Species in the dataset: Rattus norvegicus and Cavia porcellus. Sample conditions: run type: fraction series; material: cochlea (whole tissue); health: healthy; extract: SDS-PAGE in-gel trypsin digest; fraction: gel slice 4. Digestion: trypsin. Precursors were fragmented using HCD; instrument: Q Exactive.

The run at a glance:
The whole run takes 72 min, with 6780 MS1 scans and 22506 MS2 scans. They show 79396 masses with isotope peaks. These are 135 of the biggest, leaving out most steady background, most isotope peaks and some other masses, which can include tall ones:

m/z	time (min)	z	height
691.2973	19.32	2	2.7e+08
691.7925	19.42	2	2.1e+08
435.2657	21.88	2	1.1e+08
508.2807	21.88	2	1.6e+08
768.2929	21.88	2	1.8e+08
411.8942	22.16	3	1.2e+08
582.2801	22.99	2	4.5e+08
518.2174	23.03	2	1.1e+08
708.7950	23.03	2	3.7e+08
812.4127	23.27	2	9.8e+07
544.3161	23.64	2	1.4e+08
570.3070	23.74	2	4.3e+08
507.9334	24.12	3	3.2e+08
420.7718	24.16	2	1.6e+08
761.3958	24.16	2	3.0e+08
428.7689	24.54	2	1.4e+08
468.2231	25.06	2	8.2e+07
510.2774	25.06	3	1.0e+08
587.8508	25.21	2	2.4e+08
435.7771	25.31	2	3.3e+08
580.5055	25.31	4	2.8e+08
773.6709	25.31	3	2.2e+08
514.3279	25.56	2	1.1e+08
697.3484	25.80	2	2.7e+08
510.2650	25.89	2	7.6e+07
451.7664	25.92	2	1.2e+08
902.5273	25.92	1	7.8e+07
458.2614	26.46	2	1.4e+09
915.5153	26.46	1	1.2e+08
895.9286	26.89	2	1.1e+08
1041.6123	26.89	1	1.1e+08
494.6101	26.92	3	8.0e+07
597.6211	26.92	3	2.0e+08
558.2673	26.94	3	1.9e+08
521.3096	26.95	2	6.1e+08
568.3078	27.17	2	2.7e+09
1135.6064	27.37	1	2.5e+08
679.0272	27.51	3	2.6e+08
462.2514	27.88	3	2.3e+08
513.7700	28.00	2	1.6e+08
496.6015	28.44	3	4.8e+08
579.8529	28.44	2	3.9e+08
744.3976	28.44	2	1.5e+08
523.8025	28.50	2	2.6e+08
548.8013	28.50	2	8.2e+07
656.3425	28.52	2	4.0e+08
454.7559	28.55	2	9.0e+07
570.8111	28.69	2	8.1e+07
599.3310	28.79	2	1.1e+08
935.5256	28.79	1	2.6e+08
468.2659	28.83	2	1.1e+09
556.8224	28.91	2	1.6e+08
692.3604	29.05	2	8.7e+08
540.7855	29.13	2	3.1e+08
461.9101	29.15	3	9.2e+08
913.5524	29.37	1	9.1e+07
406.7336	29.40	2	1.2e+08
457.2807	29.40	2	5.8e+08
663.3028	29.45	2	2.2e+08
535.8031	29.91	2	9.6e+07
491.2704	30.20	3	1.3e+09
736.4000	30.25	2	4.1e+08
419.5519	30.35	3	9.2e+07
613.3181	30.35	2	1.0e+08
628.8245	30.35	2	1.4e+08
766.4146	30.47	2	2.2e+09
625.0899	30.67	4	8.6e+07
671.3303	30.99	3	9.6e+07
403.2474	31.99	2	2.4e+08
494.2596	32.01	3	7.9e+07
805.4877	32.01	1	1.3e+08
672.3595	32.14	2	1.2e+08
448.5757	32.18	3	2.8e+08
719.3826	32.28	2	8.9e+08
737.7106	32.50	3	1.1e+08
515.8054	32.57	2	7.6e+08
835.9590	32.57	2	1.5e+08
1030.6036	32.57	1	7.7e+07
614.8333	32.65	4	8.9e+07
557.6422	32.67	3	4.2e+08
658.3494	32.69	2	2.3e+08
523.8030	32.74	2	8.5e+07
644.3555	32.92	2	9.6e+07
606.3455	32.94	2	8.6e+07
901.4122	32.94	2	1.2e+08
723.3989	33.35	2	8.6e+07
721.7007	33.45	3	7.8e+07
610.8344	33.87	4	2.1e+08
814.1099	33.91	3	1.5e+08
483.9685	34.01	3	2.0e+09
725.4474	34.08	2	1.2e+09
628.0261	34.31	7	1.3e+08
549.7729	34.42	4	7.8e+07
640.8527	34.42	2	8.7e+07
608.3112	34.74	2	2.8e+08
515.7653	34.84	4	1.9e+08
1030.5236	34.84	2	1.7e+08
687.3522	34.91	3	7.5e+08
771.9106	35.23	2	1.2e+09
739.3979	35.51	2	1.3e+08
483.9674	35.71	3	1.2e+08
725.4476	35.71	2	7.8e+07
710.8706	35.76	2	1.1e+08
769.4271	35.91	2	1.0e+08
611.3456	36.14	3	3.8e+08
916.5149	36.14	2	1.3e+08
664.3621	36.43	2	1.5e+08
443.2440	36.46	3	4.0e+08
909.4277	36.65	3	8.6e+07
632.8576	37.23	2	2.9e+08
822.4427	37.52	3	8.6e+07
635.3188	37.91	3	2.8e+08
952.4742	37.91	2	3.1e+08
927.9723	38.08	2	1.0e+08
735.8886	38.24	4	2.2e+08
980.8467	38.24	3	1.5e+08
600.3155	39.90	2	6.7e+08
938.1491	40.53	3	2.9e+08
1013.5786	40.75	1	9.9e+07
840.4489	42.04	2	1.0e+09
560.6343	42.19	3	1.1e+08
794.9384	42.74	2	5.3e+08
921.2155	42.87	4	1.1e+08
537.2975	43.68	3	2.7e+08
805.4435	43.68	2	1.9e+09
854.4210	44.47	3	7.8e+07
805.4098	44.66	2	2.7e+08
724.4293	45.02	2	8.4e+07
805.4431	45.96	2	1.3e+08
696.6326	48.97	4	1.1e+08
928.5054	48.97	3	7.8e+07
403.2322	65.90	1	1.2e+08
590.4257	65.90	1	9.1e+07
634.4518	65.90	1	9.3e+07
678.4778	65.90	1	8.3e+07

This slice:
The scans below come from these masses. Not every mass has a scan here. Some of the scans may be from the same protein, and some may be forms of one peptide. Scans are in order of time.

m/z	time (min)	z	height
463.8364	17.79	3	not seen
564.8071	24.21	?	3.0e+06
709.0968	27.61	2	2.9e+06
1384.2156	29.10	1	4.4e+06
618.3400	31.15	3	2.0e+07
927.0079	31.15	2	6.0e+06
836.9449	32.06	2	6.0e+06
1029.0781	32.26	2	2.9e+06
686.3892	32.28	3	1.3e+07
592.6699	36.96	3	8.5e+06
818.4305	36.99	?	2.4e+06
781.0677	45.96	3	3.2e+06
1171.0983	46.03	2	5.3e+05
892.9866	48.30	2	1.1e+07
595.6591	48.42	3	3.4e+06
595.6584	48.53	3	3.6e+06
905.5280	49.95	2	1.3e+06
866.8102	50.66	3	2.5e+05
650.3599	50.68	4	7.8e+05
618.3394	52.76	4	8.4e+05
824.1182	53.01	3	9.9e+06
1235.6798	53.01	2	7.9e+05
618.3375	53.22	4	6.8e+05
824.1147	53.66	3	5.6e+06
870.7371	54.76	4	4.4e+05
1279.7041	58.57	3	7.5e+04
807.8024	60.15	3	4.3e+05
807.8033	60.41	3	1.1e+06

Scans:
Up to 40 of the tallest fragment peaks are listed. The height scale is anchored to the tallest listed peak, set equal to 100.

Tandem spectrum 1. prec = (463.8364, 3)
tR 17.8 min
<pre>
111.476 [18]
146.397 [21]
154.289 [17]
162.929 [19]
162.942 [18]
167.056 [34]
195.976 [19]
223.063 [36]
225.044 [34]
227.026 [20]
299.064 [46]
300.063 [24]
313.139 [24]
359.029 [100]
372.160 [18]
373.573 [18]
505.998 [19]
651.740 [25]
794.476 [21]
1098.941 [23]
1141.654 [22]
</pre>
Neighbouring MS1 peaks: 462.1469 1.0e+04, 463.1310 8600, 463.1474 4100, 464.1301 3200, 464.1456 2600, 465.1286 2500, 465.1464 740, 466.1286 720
Fragment ions: -
Assignment: unassigned

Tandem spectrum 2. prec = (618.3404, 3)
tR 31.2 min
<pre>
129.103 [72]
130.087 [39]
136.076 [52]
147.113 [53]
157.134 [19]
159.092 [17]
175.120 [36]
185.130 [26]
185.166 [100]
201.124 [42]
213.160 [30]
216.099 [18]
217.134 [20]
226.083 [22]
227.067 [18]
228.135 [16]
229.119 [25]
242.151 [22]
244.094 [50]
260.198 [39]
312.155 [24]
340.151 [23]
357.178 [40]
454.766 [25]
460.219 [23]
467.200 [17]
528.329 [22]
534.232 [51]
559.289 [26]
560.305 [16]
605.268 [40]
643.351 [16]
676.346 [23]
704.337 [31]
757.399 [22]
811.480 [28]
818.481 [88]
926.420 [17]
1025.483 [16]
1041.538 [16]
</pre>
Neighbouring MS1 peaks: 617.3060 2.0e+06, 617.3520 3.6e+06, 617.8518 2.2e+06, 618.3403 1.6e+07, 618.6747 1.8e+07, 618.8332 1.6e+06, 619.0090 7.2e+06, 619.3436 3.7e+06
Fragment ions: 147.11 y1, 260.20 y2, 818.48 y7, 213.16 b2, 129.10 y1-H2O, 130.09 y1-NH3, 185.17 a2, 216.10 internal-ASG, 357.18 internal-LQD, 460.22 internal-PFSQ, 559.29 internal-PFSQV
Assignment: VLQDIASGNHPFSQVLK, probability 0.90

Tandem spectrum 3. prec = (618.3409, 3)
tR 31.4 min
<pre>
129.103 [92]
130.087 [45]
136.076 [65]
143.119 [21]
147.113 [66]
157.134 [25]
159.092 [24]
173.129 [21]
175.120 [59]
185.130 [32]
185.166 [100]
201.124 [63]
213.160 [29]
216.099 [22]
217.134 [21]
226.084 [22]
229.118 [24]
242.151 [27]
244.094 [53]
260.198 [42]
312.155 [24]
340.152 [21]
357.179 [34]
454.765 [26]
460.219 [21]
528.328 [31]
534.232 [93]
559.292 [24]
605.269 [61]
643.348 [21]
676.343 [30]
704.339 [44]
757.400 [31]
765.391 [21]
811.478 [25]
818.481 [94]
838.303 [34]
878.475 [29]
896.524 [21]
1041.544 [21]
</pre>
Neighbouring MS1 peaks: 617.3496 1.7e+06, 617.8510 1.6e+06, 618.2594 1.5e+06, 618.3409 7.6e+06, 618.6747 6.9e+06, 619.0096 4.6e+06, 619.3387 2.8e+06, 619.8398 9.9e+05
Same precursor as scan 2 and at about the same time. Recurring here: that scan's b2, y1, y2 and y7.
Fragment ions: 147.11 y1, 260.20 y2, 818.48 y7, 213.16 b2, 129.10 y1-H2O, 130.09 y1-NH3, 185.17 a2, 216.10 internal-ASG, 357.18 internal-LQD, 460.22 internal-PFSQ
Assignment: VLQDIASGNHPFSQVLK, probability 0.90

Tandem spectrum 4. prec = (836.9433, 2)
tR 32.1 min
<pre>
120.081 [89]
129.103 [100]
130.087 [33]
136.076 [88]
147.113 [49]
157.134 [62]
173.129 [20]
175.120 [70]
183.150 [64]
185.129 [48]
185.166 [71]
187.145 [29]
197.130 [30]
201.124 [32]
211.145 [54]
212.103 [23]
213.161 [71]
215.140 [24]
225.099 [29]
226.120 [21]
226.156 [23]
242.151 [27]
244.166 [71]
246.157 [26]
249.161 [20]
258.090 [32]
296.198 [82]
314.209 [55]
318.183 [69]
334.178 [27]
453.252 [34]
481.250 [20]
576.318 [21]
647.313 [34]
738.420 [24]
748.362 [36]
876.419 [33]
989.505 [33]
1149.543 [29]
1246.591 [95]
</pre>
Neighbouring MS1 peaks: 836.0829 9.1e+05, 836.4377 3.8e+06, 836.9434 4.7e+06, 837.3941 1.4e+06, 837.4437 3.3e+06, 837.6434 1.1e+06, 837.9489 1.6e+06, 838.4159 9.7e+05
Fragment ions: 147.11 y1, 576.32 y5, 1149.54 y10, 185.13 b2, 129.10 y1-H2O, 130.09 y1-NH3, 157.13 a2
Assignment: ALQPIVSEEEWAATK as its M+1 isotope, probability 0.65 / something unlisted, probability 0.35

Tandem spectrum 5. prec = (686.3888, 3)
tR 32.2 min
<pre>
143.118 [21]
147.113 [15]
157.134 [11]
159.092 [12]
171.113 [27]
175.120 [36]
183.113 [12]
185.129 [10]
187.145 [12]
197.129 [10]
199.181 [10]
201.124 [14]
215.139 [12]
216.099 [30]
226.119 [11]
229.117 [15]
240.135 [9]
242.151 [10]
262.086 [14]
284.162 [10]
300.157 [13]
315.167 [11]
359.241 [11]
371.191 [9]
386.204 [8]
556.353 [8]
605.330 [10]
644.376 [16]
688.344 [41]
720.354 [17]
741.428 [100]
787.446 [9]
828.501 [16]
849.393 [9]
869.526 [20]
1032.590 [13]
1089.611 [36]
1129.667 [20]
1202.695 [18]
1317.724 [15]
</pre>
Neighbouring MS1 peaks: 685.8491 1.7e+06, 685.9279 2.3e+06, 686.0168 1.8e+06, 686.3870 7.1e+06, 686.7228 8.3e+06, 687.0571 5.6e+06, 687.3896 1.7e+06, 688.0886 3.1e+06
Fragment ions: 175.12 y1, 359.24 y3, 644.38 y6, 741.43 y7, 869.53 y8, 1032.59 y9, 1089.61 y10, 1202.70 y11, 1317.72 y12, 171.11 b2, 386.20 b4, 240.14 b3-H2O, 143.12 a2, 157.13 internal-AL-CO, 185.13 internal-AL, 201.12 internal-LD-CO, 216.10 internal-SQ, 229.12 internal-LD, 242.15 internal-VAA, 300.16 internal-ALD, 315.17 internal-SQV, 371.19 internal-AALD
Assignment: VASQVAALDLGYKPGVEAIR, probability 0.99

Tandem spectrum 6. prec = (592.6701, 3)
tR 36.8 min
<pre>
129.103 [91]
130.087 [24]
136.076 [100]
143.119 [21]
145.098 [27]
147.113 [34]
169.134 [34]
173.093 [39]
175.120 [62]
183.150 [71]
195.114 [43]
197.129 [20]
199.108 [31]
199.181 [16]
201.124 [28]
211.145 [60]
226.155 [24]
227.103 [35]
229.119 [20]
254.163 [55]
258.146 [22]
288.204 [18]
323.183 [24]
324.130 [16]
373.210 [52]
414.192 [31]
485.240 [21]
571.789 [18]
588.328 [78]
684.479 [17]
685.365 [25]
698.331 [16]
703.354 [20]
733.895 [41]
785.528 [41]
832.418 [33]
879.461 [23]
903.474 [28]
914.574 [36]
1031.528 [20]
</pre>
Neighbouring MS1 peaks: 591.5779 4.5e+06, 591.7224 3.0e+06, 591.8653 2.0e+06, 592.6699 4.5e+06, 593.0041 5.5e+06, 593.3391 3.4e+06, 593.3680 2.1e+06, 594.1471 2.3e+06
Fragment ions: 175.12 y1, 288.20 y2, 588.33 y4, 703.35 y5, 903.47 y7, 1031.53 y8, 685.37 y11++, 733.90 y12++, 211.15 b2, 571.79 y9-NH3++, 183.15 a2, 136.08 Y immonium
Assignment: LPVPPLQQSLDHYLR, probability 0.99

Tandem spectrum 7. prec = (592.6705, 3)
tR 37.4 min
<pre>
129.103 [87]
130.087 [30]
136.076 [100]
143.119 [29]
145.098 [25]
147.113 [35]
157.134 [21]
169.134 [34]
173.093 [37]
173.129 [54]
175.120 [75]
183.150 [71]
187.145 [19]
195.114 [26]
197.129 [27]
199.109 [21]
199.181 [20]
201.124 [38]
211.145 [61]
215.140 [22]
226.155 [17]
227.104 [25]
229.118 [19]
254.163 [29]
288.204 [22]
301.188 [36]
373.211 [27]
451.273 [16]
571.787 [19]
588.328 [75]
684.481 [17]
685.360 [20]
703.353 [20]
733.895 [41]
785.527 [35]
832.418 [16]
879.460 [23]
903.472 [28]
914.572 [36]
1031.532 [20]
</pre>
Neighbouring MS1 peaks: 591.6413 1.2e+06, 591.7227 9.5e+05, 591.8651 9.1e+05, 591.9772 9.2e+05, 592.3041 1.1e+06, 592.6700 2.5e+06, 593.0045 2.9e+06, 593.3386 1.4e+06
Same precursor as scan 6. Shared peaks include scan 6's b2, y1, y2, y4, y5, y7, y8 and y12++.
Fragment ions: 175.12 y1, 288.20 y2, 451.27 y3, 588.33 y4, 703.35 y5, 903.47 y7, 1031.53 y8, 733.90 y12++, 211.15 b2, 571.79 y9-NH3++, 183.15 a2, 169.13 internal-PV-CO, 173.13 internal-SL-CO, 195.11 internal-PP, 197.13 internal-PV, 201.12 internal-SL, 229.12 internal-LD, 136.08 Y immonium
Assignment: LPVPPLQQSLDHYLR, probability 0.99

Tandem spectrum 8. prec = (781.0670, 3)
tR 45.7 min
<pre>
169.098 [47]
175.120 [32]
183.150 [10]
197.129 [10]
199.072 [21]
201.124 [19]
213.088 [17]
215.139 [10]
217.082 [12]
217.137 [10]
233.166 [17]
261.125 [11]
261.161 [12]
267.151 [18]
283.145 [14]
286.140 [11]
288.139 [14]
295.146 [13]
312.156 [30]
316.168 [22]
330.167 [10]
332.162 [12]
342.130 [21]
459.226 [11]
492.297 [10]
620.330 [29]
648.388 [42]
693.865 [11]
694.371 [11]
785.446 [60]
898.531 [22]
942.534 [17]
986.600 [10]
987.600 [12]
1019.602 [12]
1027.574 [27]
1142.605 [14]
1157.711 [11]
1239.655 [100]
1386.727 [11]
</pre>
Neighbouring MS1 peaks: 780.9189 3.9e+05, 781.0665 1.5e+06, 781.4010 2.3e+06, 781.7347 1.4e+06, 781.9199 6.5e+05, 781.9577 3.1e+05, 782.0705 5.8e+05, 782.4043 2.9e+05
Fragment ions: 175.12 y1, 492.30 y4, 648.39 y6, 785.45 y7, 898.53 y8, 1027.57 y9, 1142.61 y10, 1239.66 y11, 620.33 y11++, 1386.73 y12, 693.87 y12++, 217.08 b2, 330.17 b3, 199.07 b2-H2O, 312.16 b3-H2O, 459.23 b4-H2O, 169.10 internal-PA, 201.12 internal-SL, 213.09 internal-PD, 233.17 internal-LF-CO, 261.13 internal-YP, 261.16 internal-LF, 267.15 internal-FF-CO, 295.15 internal-FF, 316.17 internal-PAF, 332.16 internal-YPA, 342.13 internal-PDE, 694.37 y12++ isotope
Assignment: ESLFFYPAFPDEIHGVFAVR, probability 0.99

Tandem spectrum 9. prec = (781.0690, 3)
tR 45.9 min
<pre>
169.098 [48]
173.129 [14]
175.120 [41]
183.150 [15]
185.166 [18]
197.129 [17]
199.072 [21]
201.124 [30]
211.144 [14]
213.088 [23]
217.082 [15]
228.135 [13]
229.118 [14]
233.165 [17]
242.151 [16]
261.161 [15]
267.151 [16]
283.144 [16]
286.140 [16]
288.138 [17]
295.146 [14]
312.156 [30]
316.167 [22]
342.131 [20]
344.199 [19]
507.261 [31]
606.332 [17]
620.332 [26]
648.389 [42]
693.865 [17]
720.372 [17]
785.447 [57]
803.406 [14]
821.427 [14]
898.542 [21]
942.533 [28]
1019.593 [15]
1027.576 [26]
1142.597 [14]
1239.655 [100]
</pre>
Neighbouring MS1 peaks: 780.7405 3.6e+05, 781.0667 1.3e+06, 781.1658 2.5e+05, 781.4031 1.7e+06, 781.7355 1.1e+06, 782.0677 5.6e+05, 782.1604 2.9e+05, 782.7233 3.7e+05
Same precursor as scan 8 and at about the same time. Shared peaks include scan 8's y1, y6, y7, y9, y10, y11, y11++ and y12++.
Fragment ions: 175.12 y1, 648.39 y6, 785.45 y7, 1027.58 y9, 1142.60 y10, 1239.66 y11, 620.33 y11++, 693.87 y12++, 217.08 b2, 720.37 y13-H2O++, 199.07 b2-H2O, 312.16 b3-H2O, 169.10 internal-PA, 173.13 internal-SL-CO, 201.12 internal-SL, 213.09 internal-PD, 233.17 internal-LF-CO, 261.16 internal-LF, 267.15 internal-FF-CO, 295.15 internal-FF, 316.17 internal-PAF, 342.13 internal-PDE
Assignment: ESLFFYPAFPDEIHGVFAVR, probability 0.90

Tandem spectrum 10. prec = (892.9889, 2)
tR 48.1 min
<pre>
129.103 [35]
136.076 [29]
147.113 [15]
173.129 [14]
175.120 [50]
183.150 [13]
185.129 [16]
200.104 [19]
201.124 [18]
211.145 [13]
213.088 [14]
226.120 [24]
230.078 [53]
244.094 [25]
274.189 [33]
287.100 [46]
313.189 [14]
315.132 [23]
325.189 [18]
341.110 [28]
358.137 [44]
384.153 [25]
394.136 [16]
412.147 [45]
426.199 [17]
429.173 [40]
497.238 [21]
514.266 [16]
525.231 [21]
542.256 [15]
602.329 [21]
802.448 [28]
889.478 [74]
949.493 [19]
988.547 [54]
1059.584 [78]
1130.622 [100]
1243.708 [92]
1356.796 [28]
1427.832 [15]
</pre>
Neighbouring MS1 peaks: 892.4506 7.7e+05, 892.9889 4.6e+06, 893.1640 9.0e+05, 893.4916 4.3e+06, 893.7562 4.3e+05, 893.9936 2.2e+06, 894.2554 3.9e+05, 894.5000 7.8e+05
Fragment ions: 175.12 y1, 274.19 y2, 602.33 y5, 802.45 y7, 889.48 y8, 988.55 y9, 1059.58 y10, 1130.62 y11, 1243.71 y12, 1356.80 y13, 1427.83 y14, 230.08 b2, 287.10 b3, 358.14 b4, 429.17 b5, 542.26 b6, 514.27 y4-NH3, 341.11 b4-NH3, 412.15 b5-NH3, 525.23 b6-NH3, 173.13 internal-SI-CO, 185.13 internal-AI, 200.10 internal-AQ, 201.12 internal-SI, 244.09 internal-DGA, 313.19 internal-IAQ, 315.13 internal-DGAA
Assignment: NDGAAILAAVSSIAQEVR, probability 0.99

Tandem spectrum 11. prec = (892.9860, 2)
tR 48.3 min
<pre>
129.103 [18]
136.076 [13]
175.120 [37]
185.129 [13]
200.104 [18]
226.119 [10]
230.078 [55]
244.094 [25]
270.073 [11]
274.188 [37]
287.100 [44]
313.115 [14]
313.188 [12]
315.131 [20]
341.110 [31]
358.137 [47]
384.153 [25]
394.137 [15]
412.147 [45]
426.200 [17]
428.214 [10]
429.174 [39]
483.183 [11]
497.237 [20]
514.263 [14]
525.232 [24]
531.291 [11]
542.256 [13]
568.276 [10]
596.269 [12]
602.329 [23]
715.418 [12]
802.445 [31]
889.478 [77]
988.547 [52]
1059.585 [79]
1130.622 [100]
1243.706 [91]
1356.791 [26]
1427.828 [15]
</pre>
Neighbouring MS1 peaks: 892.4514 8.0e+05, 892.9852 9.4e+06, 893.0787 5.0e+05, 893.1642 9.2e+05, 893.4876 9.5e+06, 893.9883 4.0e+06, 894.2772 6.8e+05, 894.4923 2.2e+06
The same precursor as scan 10 and at about the same time. Recurring here: that scan's y7, y8, y9, y10, y11, y12, y13 and y14.
Fragment ions: 175.12 y1, 274.19 y2, 531.29 y4, 602.33 y5, 715.42 y6, 802.45 y7, 889.48 y8, 988.55 y9, 1059.59 y10, 1130.62 y11, 1243.71 y12, 1356.79 y13, 1427.83 y14, 230.08 b2, 287.10 b3, 358.14 b4, 429.17 b5, 542.26 b6, 514.26 y4-NH3, 270.07 b3-NH3, 341.11 b4-NH3, 412.15 b5-NH3, 525.23 b6-NH3, 185.13 internal-AI, 200.10 internal-AQ, 244.09 internal-DGA, 313.19 internal-IAQ, 315.13 internal-DGAA, 428.21 internal-AQEV
Assignment: NDGAAILAAVSSIAQEVR, probability 0.99

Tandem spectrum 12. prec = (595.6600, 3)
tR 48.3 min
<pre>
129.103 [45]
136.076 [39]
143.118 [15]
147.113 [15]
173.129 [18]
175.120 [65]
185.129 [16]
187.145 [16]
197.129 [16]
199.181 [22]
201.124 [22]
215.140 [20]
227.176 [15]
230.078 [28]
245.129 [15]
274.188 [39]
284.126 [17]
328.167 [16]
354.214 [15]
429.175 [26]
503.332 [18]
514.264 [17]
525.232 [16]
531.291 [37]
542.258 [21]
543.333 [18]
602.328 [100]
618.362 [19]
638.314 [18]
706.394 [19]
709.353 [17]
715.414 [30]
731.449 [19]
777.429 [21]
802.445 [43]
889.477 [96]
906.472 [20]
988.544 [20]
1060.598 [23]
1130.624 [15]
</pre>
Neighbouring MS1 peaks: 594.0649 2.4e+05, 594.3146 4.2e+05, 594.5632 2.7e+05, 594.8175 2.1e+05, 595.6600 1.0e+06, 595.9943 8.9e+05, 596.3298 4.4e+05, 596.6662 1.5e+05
Same neutral mass as scan 11, at another charge and at about the same time. Shared peaks include that scan's y2, y4, y5, y6, y7, y8, y9 and y11.
Fragment ions: 175.12 y1, 274.19 y2, 531.29 y4, 602.33 y5, 715.41 y6, 802.45 y7, 889.48 y8, 988.54 y9, 1130.62 y11, 230.08 b2, 429.18 b5, 542.26 b6, 514.26 y4-NH3, 525.23 b6-NH3, 638.31 b7-NH3, 709.35 b8-NH3, 173.13 internal-SI-CO, 185.13 internal-AI, 199.18 internal-IL-CO, 201.12 internal-SI, 227.18 internal-IL
Assignment: NDGAAILAAVSSIAQEVR, probability 0.99

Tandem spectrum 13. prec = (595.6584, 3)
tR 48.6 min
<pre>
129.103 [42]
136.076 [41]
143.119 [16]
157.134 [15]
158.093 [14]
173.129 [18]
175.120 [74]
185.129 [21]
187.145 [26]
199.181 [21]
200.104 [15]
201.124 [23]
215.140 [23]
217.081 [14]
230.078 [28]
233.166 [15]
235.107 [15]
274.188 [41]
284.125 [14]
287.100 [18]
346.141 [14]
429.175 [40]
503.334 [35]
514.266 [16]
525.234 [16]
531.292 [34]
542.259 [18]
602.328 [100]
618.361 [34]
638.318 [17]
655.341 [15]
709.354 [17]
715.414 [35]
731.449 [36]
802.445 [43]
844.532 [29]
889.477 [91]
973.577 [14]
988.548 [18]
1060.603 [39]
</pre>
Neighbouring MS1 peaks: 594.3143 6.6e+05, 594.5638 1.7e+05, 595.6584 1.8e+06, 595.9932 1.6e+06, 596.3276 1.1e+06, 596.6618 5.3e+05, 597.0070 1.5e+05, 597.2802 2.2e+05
The same neutral mass as scan 11, at another charge and at about the same time. The peaks in common include scan 11's y1, y2, y4, y5, y6, y7, y8 and y9.
Fragment ions: 175.12 y1, 274.19 y2, 531.29 y4, 602.33 y5, 715.41 y6, 802.45 y7, 889.48 y8, 988.55 y9, 230.08 b2, 287.10 b3, 429.18 b5, 542.26 b6, 655.34 b7, 158.09 y1-NH3, 514.27 y4-NH3, 525.23 b6-NH3, 638.32 b7-NH3, 709.35 b8-NH3, 157.13 internal-AI-CO, 173.13 internal-SI-CO, 185.13 internal-AI, 200.10 internal-AQ, 201.12 internal-SI
Assignment: NDGAAILAAVSSIAQEVR, probability 0.99

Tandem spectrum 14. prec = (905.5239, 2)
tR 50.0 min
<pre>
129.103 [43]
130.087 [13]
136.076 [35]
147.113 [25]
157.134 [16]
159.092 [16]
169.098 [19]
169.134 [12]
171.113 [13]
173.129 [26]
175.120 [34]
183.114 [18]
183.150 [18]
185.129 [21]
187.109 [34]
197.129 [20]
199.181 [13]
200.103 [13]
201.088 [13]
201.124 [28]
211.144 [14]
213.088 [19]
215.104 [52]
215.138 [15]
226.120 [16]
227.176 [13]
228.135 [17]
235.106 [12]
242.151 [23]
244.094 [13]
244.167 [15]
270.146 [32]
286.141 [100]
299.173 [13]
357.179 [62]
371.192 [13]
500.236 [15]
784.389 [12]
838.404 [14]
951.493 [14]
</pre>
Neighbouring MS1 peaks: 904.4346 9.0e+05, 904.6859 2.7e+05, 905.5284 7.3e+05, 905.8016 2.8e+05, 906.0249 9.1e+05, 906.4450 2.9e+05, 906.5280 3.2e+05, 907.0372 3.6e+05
Fragment ions: 147.11 y1, 215.10 b2, 286.14 b3, 357.18 b4, 129.10 y1-H2O, 130.09 y1-NH3, 187.11 a2, 228.14 internal-GGL, 242.15 internal-VAA, 299.17 internal-IAGG
Assignment: DVAAIAGGLVDAEALIALK, probability 0.60 / something unlisted, probability 0.40

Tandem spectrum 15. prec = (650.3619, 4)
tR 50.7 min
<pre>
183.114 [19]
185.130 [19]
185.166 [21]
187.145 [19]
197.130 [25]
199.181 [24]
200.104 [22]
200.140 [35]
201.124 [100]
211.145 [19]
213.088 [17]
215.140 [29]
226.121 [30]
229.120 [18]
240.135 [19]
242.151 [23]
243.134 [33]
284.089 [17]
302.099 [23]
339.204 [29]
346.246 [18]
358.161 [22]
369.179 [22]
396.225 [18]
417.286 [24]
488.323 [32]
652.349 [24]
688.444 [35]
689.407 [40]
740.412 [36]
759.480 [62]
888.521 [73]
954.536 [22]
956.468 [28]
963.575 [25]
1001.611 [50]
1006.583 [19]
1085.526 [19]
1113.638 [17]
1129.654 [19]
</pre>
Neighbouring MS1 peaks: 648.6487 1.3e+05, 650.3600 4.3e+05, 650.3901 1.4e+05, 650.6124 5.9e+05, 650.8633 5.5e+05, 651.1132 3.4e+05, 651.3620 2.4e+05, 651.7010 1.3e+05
Fragment ions: 346.25 y3, 417.29 y4, 488.32 y5, 688.44 y7, 759.48 y8, 888.52 y9, 1001.61 y10, 1129.65 y11, 201.12 b2, 183.11 b2-H2O, 369.18 b4-H2O, 284.09 internal-EGD-H2O, 302.10 internal-EGD, 358.16 internal-DLE
Assignment: SLEGDLEDLKGQIAQLEASLAAAKK, probability 0.90

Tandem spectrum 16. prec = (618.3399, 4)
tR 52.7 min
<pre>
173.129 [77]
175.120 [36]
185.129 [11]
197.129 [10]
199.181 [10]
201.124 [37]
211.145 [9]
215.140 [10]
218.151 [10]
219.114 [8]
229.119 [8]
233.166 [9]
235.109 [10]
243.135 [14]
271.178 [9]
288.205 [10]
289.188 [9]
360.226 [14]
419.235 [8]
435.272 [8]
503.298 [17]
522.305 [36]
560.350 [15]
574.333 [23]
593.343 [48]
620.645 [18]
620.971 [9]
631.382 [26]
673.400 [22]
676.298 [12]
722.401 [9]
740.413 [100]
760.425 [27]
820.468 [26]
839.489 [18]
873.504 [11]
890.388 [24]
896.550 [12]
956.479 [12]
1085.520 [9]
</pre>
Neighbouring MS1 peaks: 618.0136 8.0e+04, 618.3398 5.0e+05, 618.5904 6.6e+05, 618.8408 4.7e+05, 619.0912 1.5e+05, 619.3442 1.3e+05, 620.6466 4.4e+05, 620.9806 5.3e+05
Relative to scan 15, this peptide measures about 128.09 Da lighter. The peaks in common include that scan's b2. Moved by the same mass: scan 15's y5 to 360.23 (y4 here), y7 to 560.35 (y6 here), y8 to 631.38 (y7 here), y9 to 760.43 (y8 here), y10 to 873.50 (y9 here).
Fragment ions: 218.15 y2, 289.19 y3, 360.23 y4, 560.35 y6, 631.38 y7, 760.43 y8, 873.50 y9, 593.34 y12++, 201.12 b2, 271.18 y3-H2O, 173.13 a2
Assignment: SLEGDLEDLKGQIAQLEASLAAAK, probability 0.90

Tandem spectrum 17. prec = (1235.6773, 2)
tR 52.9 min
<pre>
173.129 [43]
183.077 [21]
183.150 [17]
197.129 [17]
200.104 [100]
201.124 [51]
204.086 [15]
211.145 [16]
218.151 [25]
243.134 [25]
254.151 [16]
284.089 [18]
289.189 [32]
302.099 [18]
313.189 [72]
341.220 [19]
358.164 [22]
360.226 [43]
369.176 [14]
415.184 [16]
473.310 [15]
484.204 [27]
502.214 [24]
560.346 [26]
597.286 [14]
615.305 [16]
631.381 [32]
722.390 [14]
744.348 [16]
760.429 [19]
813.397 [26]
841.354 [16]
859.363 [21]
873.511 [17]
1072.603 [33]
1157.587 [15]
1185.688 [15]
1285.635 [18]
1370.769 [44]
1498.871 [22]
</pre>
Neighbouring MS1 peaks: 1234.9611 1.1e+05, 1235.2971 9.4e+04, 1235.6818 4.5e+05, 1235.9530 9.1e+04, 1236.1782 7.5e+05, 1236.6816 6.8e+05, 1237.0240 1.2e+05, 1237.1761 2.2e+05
Same neutral mass as scan 16, at another charge and at about the same time. The peaks in common include scan 16's b2, y2, y3, y4, y6, y7, y8 and y9.
Fragment ions: 218.15 y2, 289.19 y3, 360.23 y4, 473.31 y5, 560.35 y6, 631.38 y7, 760.43 y8, 873.51 y9, 1072.60 y11, 1185.69 y12, 1370.77 y14, 1498.87 y15, 201.12 b2, 502.21 b5, 615.31 b6, 744.35 b7, 859.36 b8, 1157.59 b11, 1285.64 b12, 369.18 b4-H2O, 484.20 b5-H2O, 597.29 b6-H2O, 841.35 b8-H2O, 173.13 a2, 200.10 internal-AQ, 243.13 internal-LE, 284.09 internal-EGD-H2O, 302.10 internal-EGD, 313.19 internal-QIA, 358.16 internal-DLE, 415.18 internal-LEGD
Assignment: SLEGDLEDLKGQIAQLEASLAAAK, probability 0.90

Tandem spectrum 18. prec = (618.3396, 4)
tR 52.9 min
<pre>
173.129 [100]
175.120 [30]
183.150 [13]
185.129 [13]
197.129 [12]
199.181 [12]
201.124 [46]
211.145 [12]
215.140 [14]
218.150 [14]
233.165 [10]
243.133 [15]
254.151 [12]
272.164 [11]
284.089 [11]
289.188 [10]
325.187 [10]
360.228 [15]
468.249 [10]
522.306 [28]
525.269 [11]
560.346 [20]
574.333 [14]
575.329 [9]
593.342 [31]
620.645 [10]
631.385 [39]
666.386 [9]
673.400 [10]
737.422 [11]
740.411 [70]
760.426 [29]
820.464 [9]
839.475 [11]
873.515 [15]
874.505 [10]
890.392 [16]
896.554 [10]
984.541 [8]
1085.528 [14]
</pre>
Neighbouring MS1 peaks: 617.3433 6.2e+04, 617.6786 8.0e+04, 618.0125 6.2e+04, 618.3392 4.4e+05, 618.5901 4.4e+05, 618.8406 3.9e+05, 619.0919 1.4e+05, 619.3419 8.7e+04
Same precursor as scan 16 and at about the same time. Recurring here: scan 16's y2, y3, y4, y6, y7, y8, y9 and y12++.
Fragment ions: 218.15 y2, 289.19 y3, 360.23 y4, 560.35 y6, 631.39 y7, 760.43 y8, 873.52 y9, 593.34 y12++, 201.12 b2, 272.16 y3-NH3, 984.54 y10-NH3, 173.13 a2, 185.13 internal-IA, 215.14 internal-LE-CO, 243.13 internal-LE
Assignment: SLEGDLEDLKGQIAQLEASLAAAK, probability 0.90

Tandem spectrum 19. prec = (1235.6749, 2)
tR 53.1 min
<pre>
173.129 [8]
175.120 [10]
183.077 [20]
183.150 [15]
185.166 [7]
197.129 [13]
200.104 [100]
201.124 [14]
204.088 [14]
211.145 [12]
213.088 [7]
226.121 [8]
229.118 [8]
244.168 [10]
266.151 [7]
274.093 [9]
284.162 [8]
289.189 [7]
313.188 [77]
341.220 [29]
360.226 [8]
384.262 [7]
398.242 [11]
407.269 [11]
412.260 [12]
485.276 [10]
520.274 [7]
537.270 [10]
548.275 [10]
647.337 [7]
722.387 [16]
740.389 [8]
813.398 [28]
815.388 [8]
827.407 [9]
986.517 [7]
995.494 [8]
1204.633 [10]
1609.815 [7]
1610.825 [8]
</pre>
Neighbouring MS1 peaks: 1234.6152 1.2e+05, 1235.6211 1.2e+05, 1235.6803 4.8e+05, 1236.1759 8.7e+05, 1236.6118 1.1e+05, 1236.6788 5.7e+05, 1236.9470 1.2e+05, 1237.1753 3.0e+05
The same neutral mass as scan 16, in a different charge state and at about the same time. The peaks in common include scan 16's b2, y3 and y4.
Fragment ions: 289.19 y3, 360.23 y4, 201.12 b2, 173.13 a2
Assignment: SLEGDLEDLKGQIAQLEASLAAAK, probability 0.60 / EALMQQKQLLTM[Oxidation]AIPRANGQGR, probability 0.15 / something unlisted, probability 0.25
Another sequence also explains some of the peaks.

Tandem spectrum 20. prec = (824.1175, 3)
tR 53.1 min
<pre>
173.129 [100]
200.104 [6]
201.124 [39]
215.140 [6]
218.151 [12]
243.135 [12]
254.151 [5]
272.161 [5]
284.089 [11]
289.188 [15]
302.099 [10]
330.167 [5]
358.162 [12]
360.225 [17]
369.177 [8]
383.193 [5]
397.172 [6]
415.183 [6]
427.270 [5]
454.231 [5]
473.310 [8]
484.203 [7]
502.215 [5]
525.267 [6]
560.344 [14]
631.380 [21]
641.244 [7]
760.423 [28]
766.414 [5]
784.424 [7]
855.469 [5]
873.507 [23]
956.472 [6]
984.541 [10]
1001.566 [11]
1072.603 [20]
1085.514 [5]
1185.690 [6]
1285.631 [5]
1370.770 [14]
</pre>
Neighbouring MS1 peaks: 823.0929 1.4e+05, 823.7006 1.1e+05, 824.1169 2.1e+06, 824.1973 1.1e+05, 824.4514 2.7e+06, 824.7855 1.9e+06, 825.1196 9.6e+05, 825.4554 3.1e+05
Same neutral mass as scan 16, at another charge and at about the same time. Shared peaks include scan 16's b2, y2, y3, y4, y6, y7, y8 and y9.
Fragment ions: 218.15 y2, 289.19 y3, 360.23 y4, 473.31 y5, 560.34 y6, 631.38 y7, 760.42 y8, 873.51 y9, 1001.57 y10, 1072.60 y11, 1185.69 y12, 1370.77 y14, 201.12 b2, 330.17 b3, 502.22 b5, 1285.63 b12, 272.16 y3-NH3, 984.54 y10-NH3, 369.18 b4-H2O, 484.20 b5-H2O, 173.13 a2, 200.10 internal-AQ, 215.14 internal-LE-CO, 243.14 internal-LE, 284.09 internal-EGD-H2O, 302.10 internal-EGD, 358.16 internal-DLE, 415.18 internal-LEGD, 427.27 internal-LKGQ
Assignment: SLEGDLEDLKGQIAQLEASLAAAK, probability 0.99

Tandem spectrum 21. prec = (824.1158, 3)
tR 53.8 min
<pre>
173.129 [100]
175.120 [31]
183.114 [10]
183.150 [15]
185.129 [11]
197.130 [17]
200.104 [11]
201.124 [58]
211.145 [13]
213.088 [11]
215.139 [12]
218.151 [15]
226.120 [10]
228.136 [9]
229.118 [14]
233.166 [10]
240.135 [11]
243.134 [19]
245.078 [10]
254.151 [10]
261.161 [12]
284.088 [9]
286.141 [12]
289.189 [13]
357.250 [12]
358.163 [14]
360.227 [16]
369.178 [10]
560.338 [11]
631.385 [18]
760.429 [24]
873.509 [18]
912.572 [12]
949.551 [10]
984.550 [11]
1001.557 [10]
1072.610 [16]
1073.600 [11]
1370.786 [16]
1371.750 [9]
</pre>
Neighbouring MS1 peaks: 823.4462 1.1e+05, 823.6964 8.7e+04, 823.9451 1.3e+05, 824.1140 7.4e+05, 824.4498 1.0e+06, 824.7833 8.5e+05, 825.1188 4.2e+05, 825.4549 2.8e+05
Same neutral mass as scan 18, in a different charge state. Recurring here: that scan's b2, y2, y3, y4, y6, y7, y8 and y9.
Fragment ions: 218.15 y2, 289.19 y3, 360.23 y4, 560.34 y6, 631.39 y7, 760.43 y8, 873.51 y9, 1001.56 y10, 1072.61 y11, 1370.79 y14, 201.12 b2, 984.55 y10-NH3, 183.11 b2-H2O, 369.18 b4-H2O, 173.13 a2, 185.13 internal-IA, 200.10 internal-AQ, 215.14 internal-LE-CO, 229.12 internal-DL, 243.13 internal-LE, 245.08 internal-ED, 286.14 internal-GDL, 358.16 internal-DLE
Assignment: SLEGDLEDLKGQIAQLEASLAAAK, probability 0.90

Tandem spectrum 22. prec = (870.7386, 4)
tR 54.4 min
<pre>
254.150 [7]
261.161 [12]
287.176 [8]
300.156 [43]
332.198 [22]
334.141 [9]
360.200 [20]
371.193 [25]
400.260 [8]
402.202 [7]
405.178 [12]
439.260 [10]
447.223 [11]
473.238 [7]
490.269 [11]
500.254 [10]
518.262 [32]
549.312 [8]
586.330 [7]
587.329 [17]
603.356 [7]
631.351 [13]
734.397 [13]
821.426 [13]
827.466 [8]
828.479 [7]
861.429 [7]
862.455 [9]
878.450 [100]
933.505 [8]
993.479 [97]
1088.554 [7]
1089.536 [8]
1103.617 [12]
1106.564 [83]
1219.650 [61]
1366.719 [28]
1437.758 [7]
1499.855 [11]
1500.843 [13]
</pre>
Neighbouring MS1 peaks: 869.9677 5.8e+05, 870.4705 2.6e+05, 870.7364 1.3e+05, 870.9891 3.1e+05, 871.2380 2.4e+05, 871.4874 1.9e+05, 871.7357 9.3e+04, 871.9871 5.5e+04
Fragment ions: 549.31 y5, 862.46 y8, 933.51 y9, 1103.62 y11, 1499.86 y14, 1219.65 y23-H2O++, 254.15 b3-H2O
Assignment: SLAGVVNAQALTSAFSPHTKPWIGLAEALGTLMK, probability 0.60 / something unlisted, probability 0.40

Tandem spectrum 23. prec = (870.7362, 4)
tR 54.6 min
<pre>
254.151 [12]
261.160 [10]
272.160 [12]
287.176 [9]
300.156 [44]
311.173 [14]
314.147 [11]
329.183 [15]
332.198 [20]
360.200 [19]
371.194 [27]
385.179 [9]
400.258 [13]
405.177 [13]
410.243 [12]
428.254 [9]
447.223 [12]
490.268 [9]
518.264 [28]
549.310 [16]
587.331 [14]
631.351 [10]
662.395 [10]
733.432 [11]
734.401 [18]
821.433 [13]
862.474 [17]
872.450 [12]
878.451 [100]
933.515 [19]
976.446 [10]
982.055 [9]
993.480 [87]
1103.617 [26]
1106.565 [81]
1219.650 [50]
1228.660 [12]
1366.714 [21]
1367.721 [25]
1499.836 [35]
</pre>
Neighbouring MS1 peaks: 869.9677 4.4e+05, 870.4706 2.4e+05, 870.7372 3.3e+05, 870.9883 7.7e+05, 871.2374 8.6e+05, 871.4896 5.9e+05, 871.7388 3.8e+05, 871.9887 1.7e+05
Fragment ions: 549.31 y5, 662.40 y6, 733.43 y7, 862.47 y8, 933.52 y9, 1103.62 y11, 1499.84 y14, 982.06 y18++, 1228.66 y23++, 272.16 b3, 329.18 b4, 428.25 b5, 1219.65 y23-H2O++, 254.15 b3-H2O, 311.17 b4-H2O, 410.24 b5-H2O, 400.26 a5, 314.15 internal-NAQ, 371.19 internal-GLAE
Assignment: SLAGVVNAQALTSAFSPHTKPWIGLAEALGTLMK, probability 0.90

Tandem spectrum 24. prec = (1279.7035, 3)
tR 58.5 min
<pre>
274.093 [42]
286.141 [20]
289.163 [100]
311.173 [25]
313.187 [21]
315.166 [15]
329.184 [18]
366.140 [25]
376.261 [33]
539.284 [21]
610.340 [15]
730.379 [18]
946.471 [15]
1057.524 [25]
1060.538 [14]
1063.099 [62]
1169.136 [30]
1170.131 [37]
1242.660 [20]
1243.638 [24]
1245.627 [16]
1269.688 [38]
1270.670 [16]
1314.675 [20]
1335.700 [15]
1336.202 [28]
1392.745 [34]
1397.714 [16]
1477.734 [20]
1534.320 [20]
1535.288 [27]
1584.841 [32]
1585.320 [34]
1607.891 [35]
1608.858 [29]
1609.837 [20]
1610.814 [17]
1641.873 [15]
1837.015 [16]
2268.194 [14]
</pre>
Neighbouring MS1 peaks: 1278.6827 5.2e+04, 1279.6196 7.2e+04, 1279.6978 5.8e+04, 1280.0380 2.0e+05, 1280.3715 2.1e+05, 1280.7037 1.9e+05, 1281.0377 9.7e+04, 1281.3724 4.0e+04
Fragment ions: 289.16 y2, 730.38 y7, 946.47 y9, 1269.69 y12, 1607.89 y16, 1063.10 y20++, 1169.14 y22++, 1242.66 y23++, 1335.70 y25++, 1534.32 y29++, 1584.84 y30++, 329.18 b3, 311.17 b3-H2O, 539.28 b5-NH3, 315.17 internal-SLN, 1336.20 y25++ isotope
Assignment: LQSLNLTGNLLDAFPDTLFRPGALPLLSELAAADNR, probability 0.90

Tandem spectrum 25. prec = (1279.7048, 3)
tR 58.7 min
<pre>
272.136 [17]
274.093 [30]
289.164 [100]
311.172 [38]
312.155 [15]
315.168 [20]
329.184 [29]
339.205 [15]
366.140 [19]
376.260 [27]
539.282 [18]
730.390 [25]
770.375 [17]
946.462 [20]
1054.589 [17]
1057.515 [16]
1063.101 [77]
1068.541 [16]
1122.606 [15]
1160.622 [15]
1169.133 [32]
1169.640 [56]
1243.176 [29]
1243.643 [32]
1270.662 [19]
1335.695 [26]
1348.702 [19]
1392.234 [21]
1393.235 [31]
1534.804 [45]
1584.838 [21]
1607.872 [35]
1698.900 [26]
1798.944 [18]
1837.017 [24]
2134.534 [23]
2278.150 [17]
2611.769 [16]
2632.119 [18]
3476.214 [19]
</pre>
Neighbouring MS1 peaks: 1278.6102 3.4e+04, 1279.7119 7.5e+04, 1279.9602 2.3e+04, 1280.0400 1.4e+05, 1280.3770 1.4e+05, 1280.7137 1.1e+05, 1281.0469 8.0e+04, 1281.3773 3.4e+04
Same precursor as scan 24 and at about the same time. The peaks in common include scan 24's y2, y7, y9, y16, y20++, y22++, y25++ and y30++.
Fragment ions: 289.16 y2, 730.39 y7, 946.46 y9, 1607.87 y16, 1063.10 y20++, 1169.13 y22++, 1335.70 y25++, 1392.23 y26++, 1584.84 y30++, 329.18 b3, 1054.59 b10, 272.14 y2-NH3, 1160.62 y22-NH3++, 311.17 b3-H2O, 312.16 b3-NH3, 539.28 b5-NH3, 315.17 internal-SLN, 339.21 internal-PGAL, 1169.64 y22++ isotope
Assignment: LQSLNLTGNLLDAFPDTLFRPGALPLLSELAAADNR, probability 0.90

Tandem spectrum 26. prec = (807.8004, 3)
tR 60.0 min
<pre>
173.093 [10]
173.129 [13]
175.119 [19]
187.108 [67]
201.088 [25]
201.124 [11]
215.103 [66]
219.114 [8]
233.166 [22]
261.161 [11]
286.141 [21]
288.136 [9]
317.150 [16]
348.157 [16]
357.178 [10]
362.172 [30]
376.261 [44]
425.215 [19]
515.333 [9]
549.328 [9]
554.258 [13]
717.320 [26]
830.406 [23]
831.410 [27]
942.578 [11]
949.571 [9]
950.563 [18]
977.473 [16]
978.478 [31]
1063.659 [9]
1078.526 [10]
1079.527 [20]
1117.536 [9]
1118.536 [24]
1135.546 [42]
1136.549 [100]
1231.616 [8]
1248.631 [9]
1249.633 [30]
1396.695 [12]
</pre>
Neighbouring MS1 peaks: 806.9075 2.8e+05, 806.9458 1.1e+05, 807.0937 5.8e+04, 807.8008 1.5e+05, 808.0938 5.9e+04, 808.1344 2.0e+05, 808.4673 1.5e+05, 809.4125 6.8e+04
Fragment ions: 175.12 y1, 515.33 y4, 942.58 y8, 215.10 b2, 286.14 b3, 357.18 b4, 187.11 a2
Assignment: DVAAIAGGLVDAEALIALKDLLNR, probability 0.90

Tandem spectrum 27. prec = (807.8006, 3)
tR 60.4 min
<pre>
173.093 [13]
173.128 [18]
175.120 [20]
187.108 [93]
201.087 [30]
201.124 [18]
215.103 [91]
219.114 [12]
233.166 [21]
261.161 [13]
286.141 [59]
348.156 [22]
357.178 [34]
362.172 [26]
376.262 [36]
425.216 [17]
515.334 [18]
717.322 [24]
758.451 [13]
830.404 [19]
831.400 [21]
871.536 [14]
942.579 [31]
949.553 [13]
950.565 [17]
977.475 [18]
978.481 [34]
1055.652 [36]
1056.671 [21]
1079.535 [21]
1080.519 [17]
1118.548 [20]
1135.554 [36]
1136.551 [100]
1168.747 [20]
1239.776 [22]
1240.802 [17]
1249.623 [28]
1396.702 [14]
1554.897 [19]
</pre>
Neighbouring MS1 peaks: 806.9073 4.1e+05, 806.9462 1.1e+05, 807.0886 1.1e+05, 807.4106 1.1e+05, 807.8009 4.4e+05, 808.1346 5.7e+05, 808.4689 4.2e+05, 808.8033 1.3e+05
The same precursor as scan 26 and at about the same time. The peaks in common include scan 26's b2, b3, b4, y1, y4 and y8.
Fragment ions: 175.12 y1, 515.33 y4, 758.45 y6, 871.54 y7, 942.58 y8, 1055.65 y9, 1168.75 y10, 1239.78 y11, 1554.90 y14, 215.10 b2, 286.14 b3, 357.18 b4, 187.11 a2, 173.09 internal-AE-CO, 201.09 internal-AE
Assignment: DVAAIAGGLVDAEALIALKDLLNR, probability 0.99

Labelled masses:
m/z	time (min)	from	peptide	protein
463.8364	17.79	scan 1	no label	-
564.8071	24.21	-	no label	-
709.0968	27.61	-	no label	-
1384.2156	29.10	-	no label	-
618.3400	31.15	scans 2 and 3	VLQDIASGNHPFSQVLK	NDUFS1
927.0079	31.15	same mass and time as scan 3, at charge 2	VLQDIASGNHPFSQVLK	NDUFS1
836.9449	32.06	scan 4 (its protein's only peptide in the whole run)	ALQPIVSEEEWAATK as its M+1 isotope (uncertain)	CRAT, if the peptide is right (rests on one peptide)
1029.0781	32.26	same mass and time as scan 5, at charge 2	VASQVAALDLGYKPGVEAIR	NDUFS1
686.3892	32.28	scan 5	VASQVAALDLGYKPGVEAIR	NDUFS1
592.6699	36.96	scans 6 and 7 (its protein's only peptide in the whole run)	LPVPPLQQSLDHYLR	CRAT (rests on one peptide)
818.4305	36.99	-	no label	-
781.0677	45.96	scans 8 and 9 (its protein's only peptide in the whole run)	ESLFFYPAFPDEIHGVFAVR	ARSA (rests on one peptide)
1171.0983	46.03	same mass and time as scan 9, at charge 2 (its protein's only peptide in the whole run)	ESLFFYPAFPDEIHGVFAVR	ARSA (rests on one peptide)
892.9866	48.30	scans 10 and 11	NDGAAILAAVSSIAQEVR	NDUFS1
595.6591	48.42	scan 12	NDGAAILAAVSSIAQEVR	NDUFS1
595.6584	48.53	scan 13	NDGAAILAAVSSIAQEVR	NDUFS1
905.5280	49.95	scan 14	DVAAIAGGLVDAEALIALK (uncertain)	NDUFS1, if the peptide is right
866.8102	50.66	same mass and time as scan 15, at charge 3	SLEGDLEDLKGQIAQLEASLAAAKK	LMNB1
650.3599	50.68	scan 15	SLEGDLEDLKGQIAQLEASLAAAKK	LMNB1
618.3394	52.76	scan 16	SLEGDLEDLKGQIAQLEASLAAAK	LMNB1
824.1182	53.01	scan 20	SLEGDLEDLKGQIAQLEASLAAAK	LMNB1
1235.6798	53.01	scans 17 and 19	SLEGDLEDLKGQIAQLEASLAAAK	LMNB1
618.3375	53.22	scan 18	SLEGDLEDLKGQIAQLEASLAAAK	LMNB1
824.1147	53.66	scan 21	SLEGDLEDLKGQIAQLEASLAAAK	LMNB1
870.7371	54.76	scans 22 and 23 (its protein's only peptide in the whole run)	SLAGVVNAQALTSAFSPHTKPWIGLAEALGTLMK	PHGDH (rests on one peptide)
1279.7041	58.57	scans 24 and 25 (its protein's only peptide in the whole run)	LQSLNLTGNLLDAFPDTLFRPGALPLLSELAAADNR	LRRC47 (rests on one peptide)
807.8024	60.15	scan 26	DVAAIAGGLVDAEALIALKDLLNR	NDUFS1
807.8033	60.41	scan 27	DVAAIAGGLVDAEALIALKDLLNR	NDUFS1

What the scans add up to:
- Scans 2, 3, 5, 10, 11, 12, 13, 26 and 27: 4 peptides of NADH-ubiquinone oxidoreductase 75 kDa subunit, mitochondrial (NDUFS1, H0V5Q8). These scans cover residues 338-361, 452-468, 485-502 and 520-539 of its 728 residues. Scan 14 may belong here too.
- Scans 15, 16, 17, 18, 20 and 21: 2 peptides of Lamin B1 (LMNB1, A0A286Y2L8). These scans cover residues 68-92 of its 496 residues. Scan 19 may belong here too.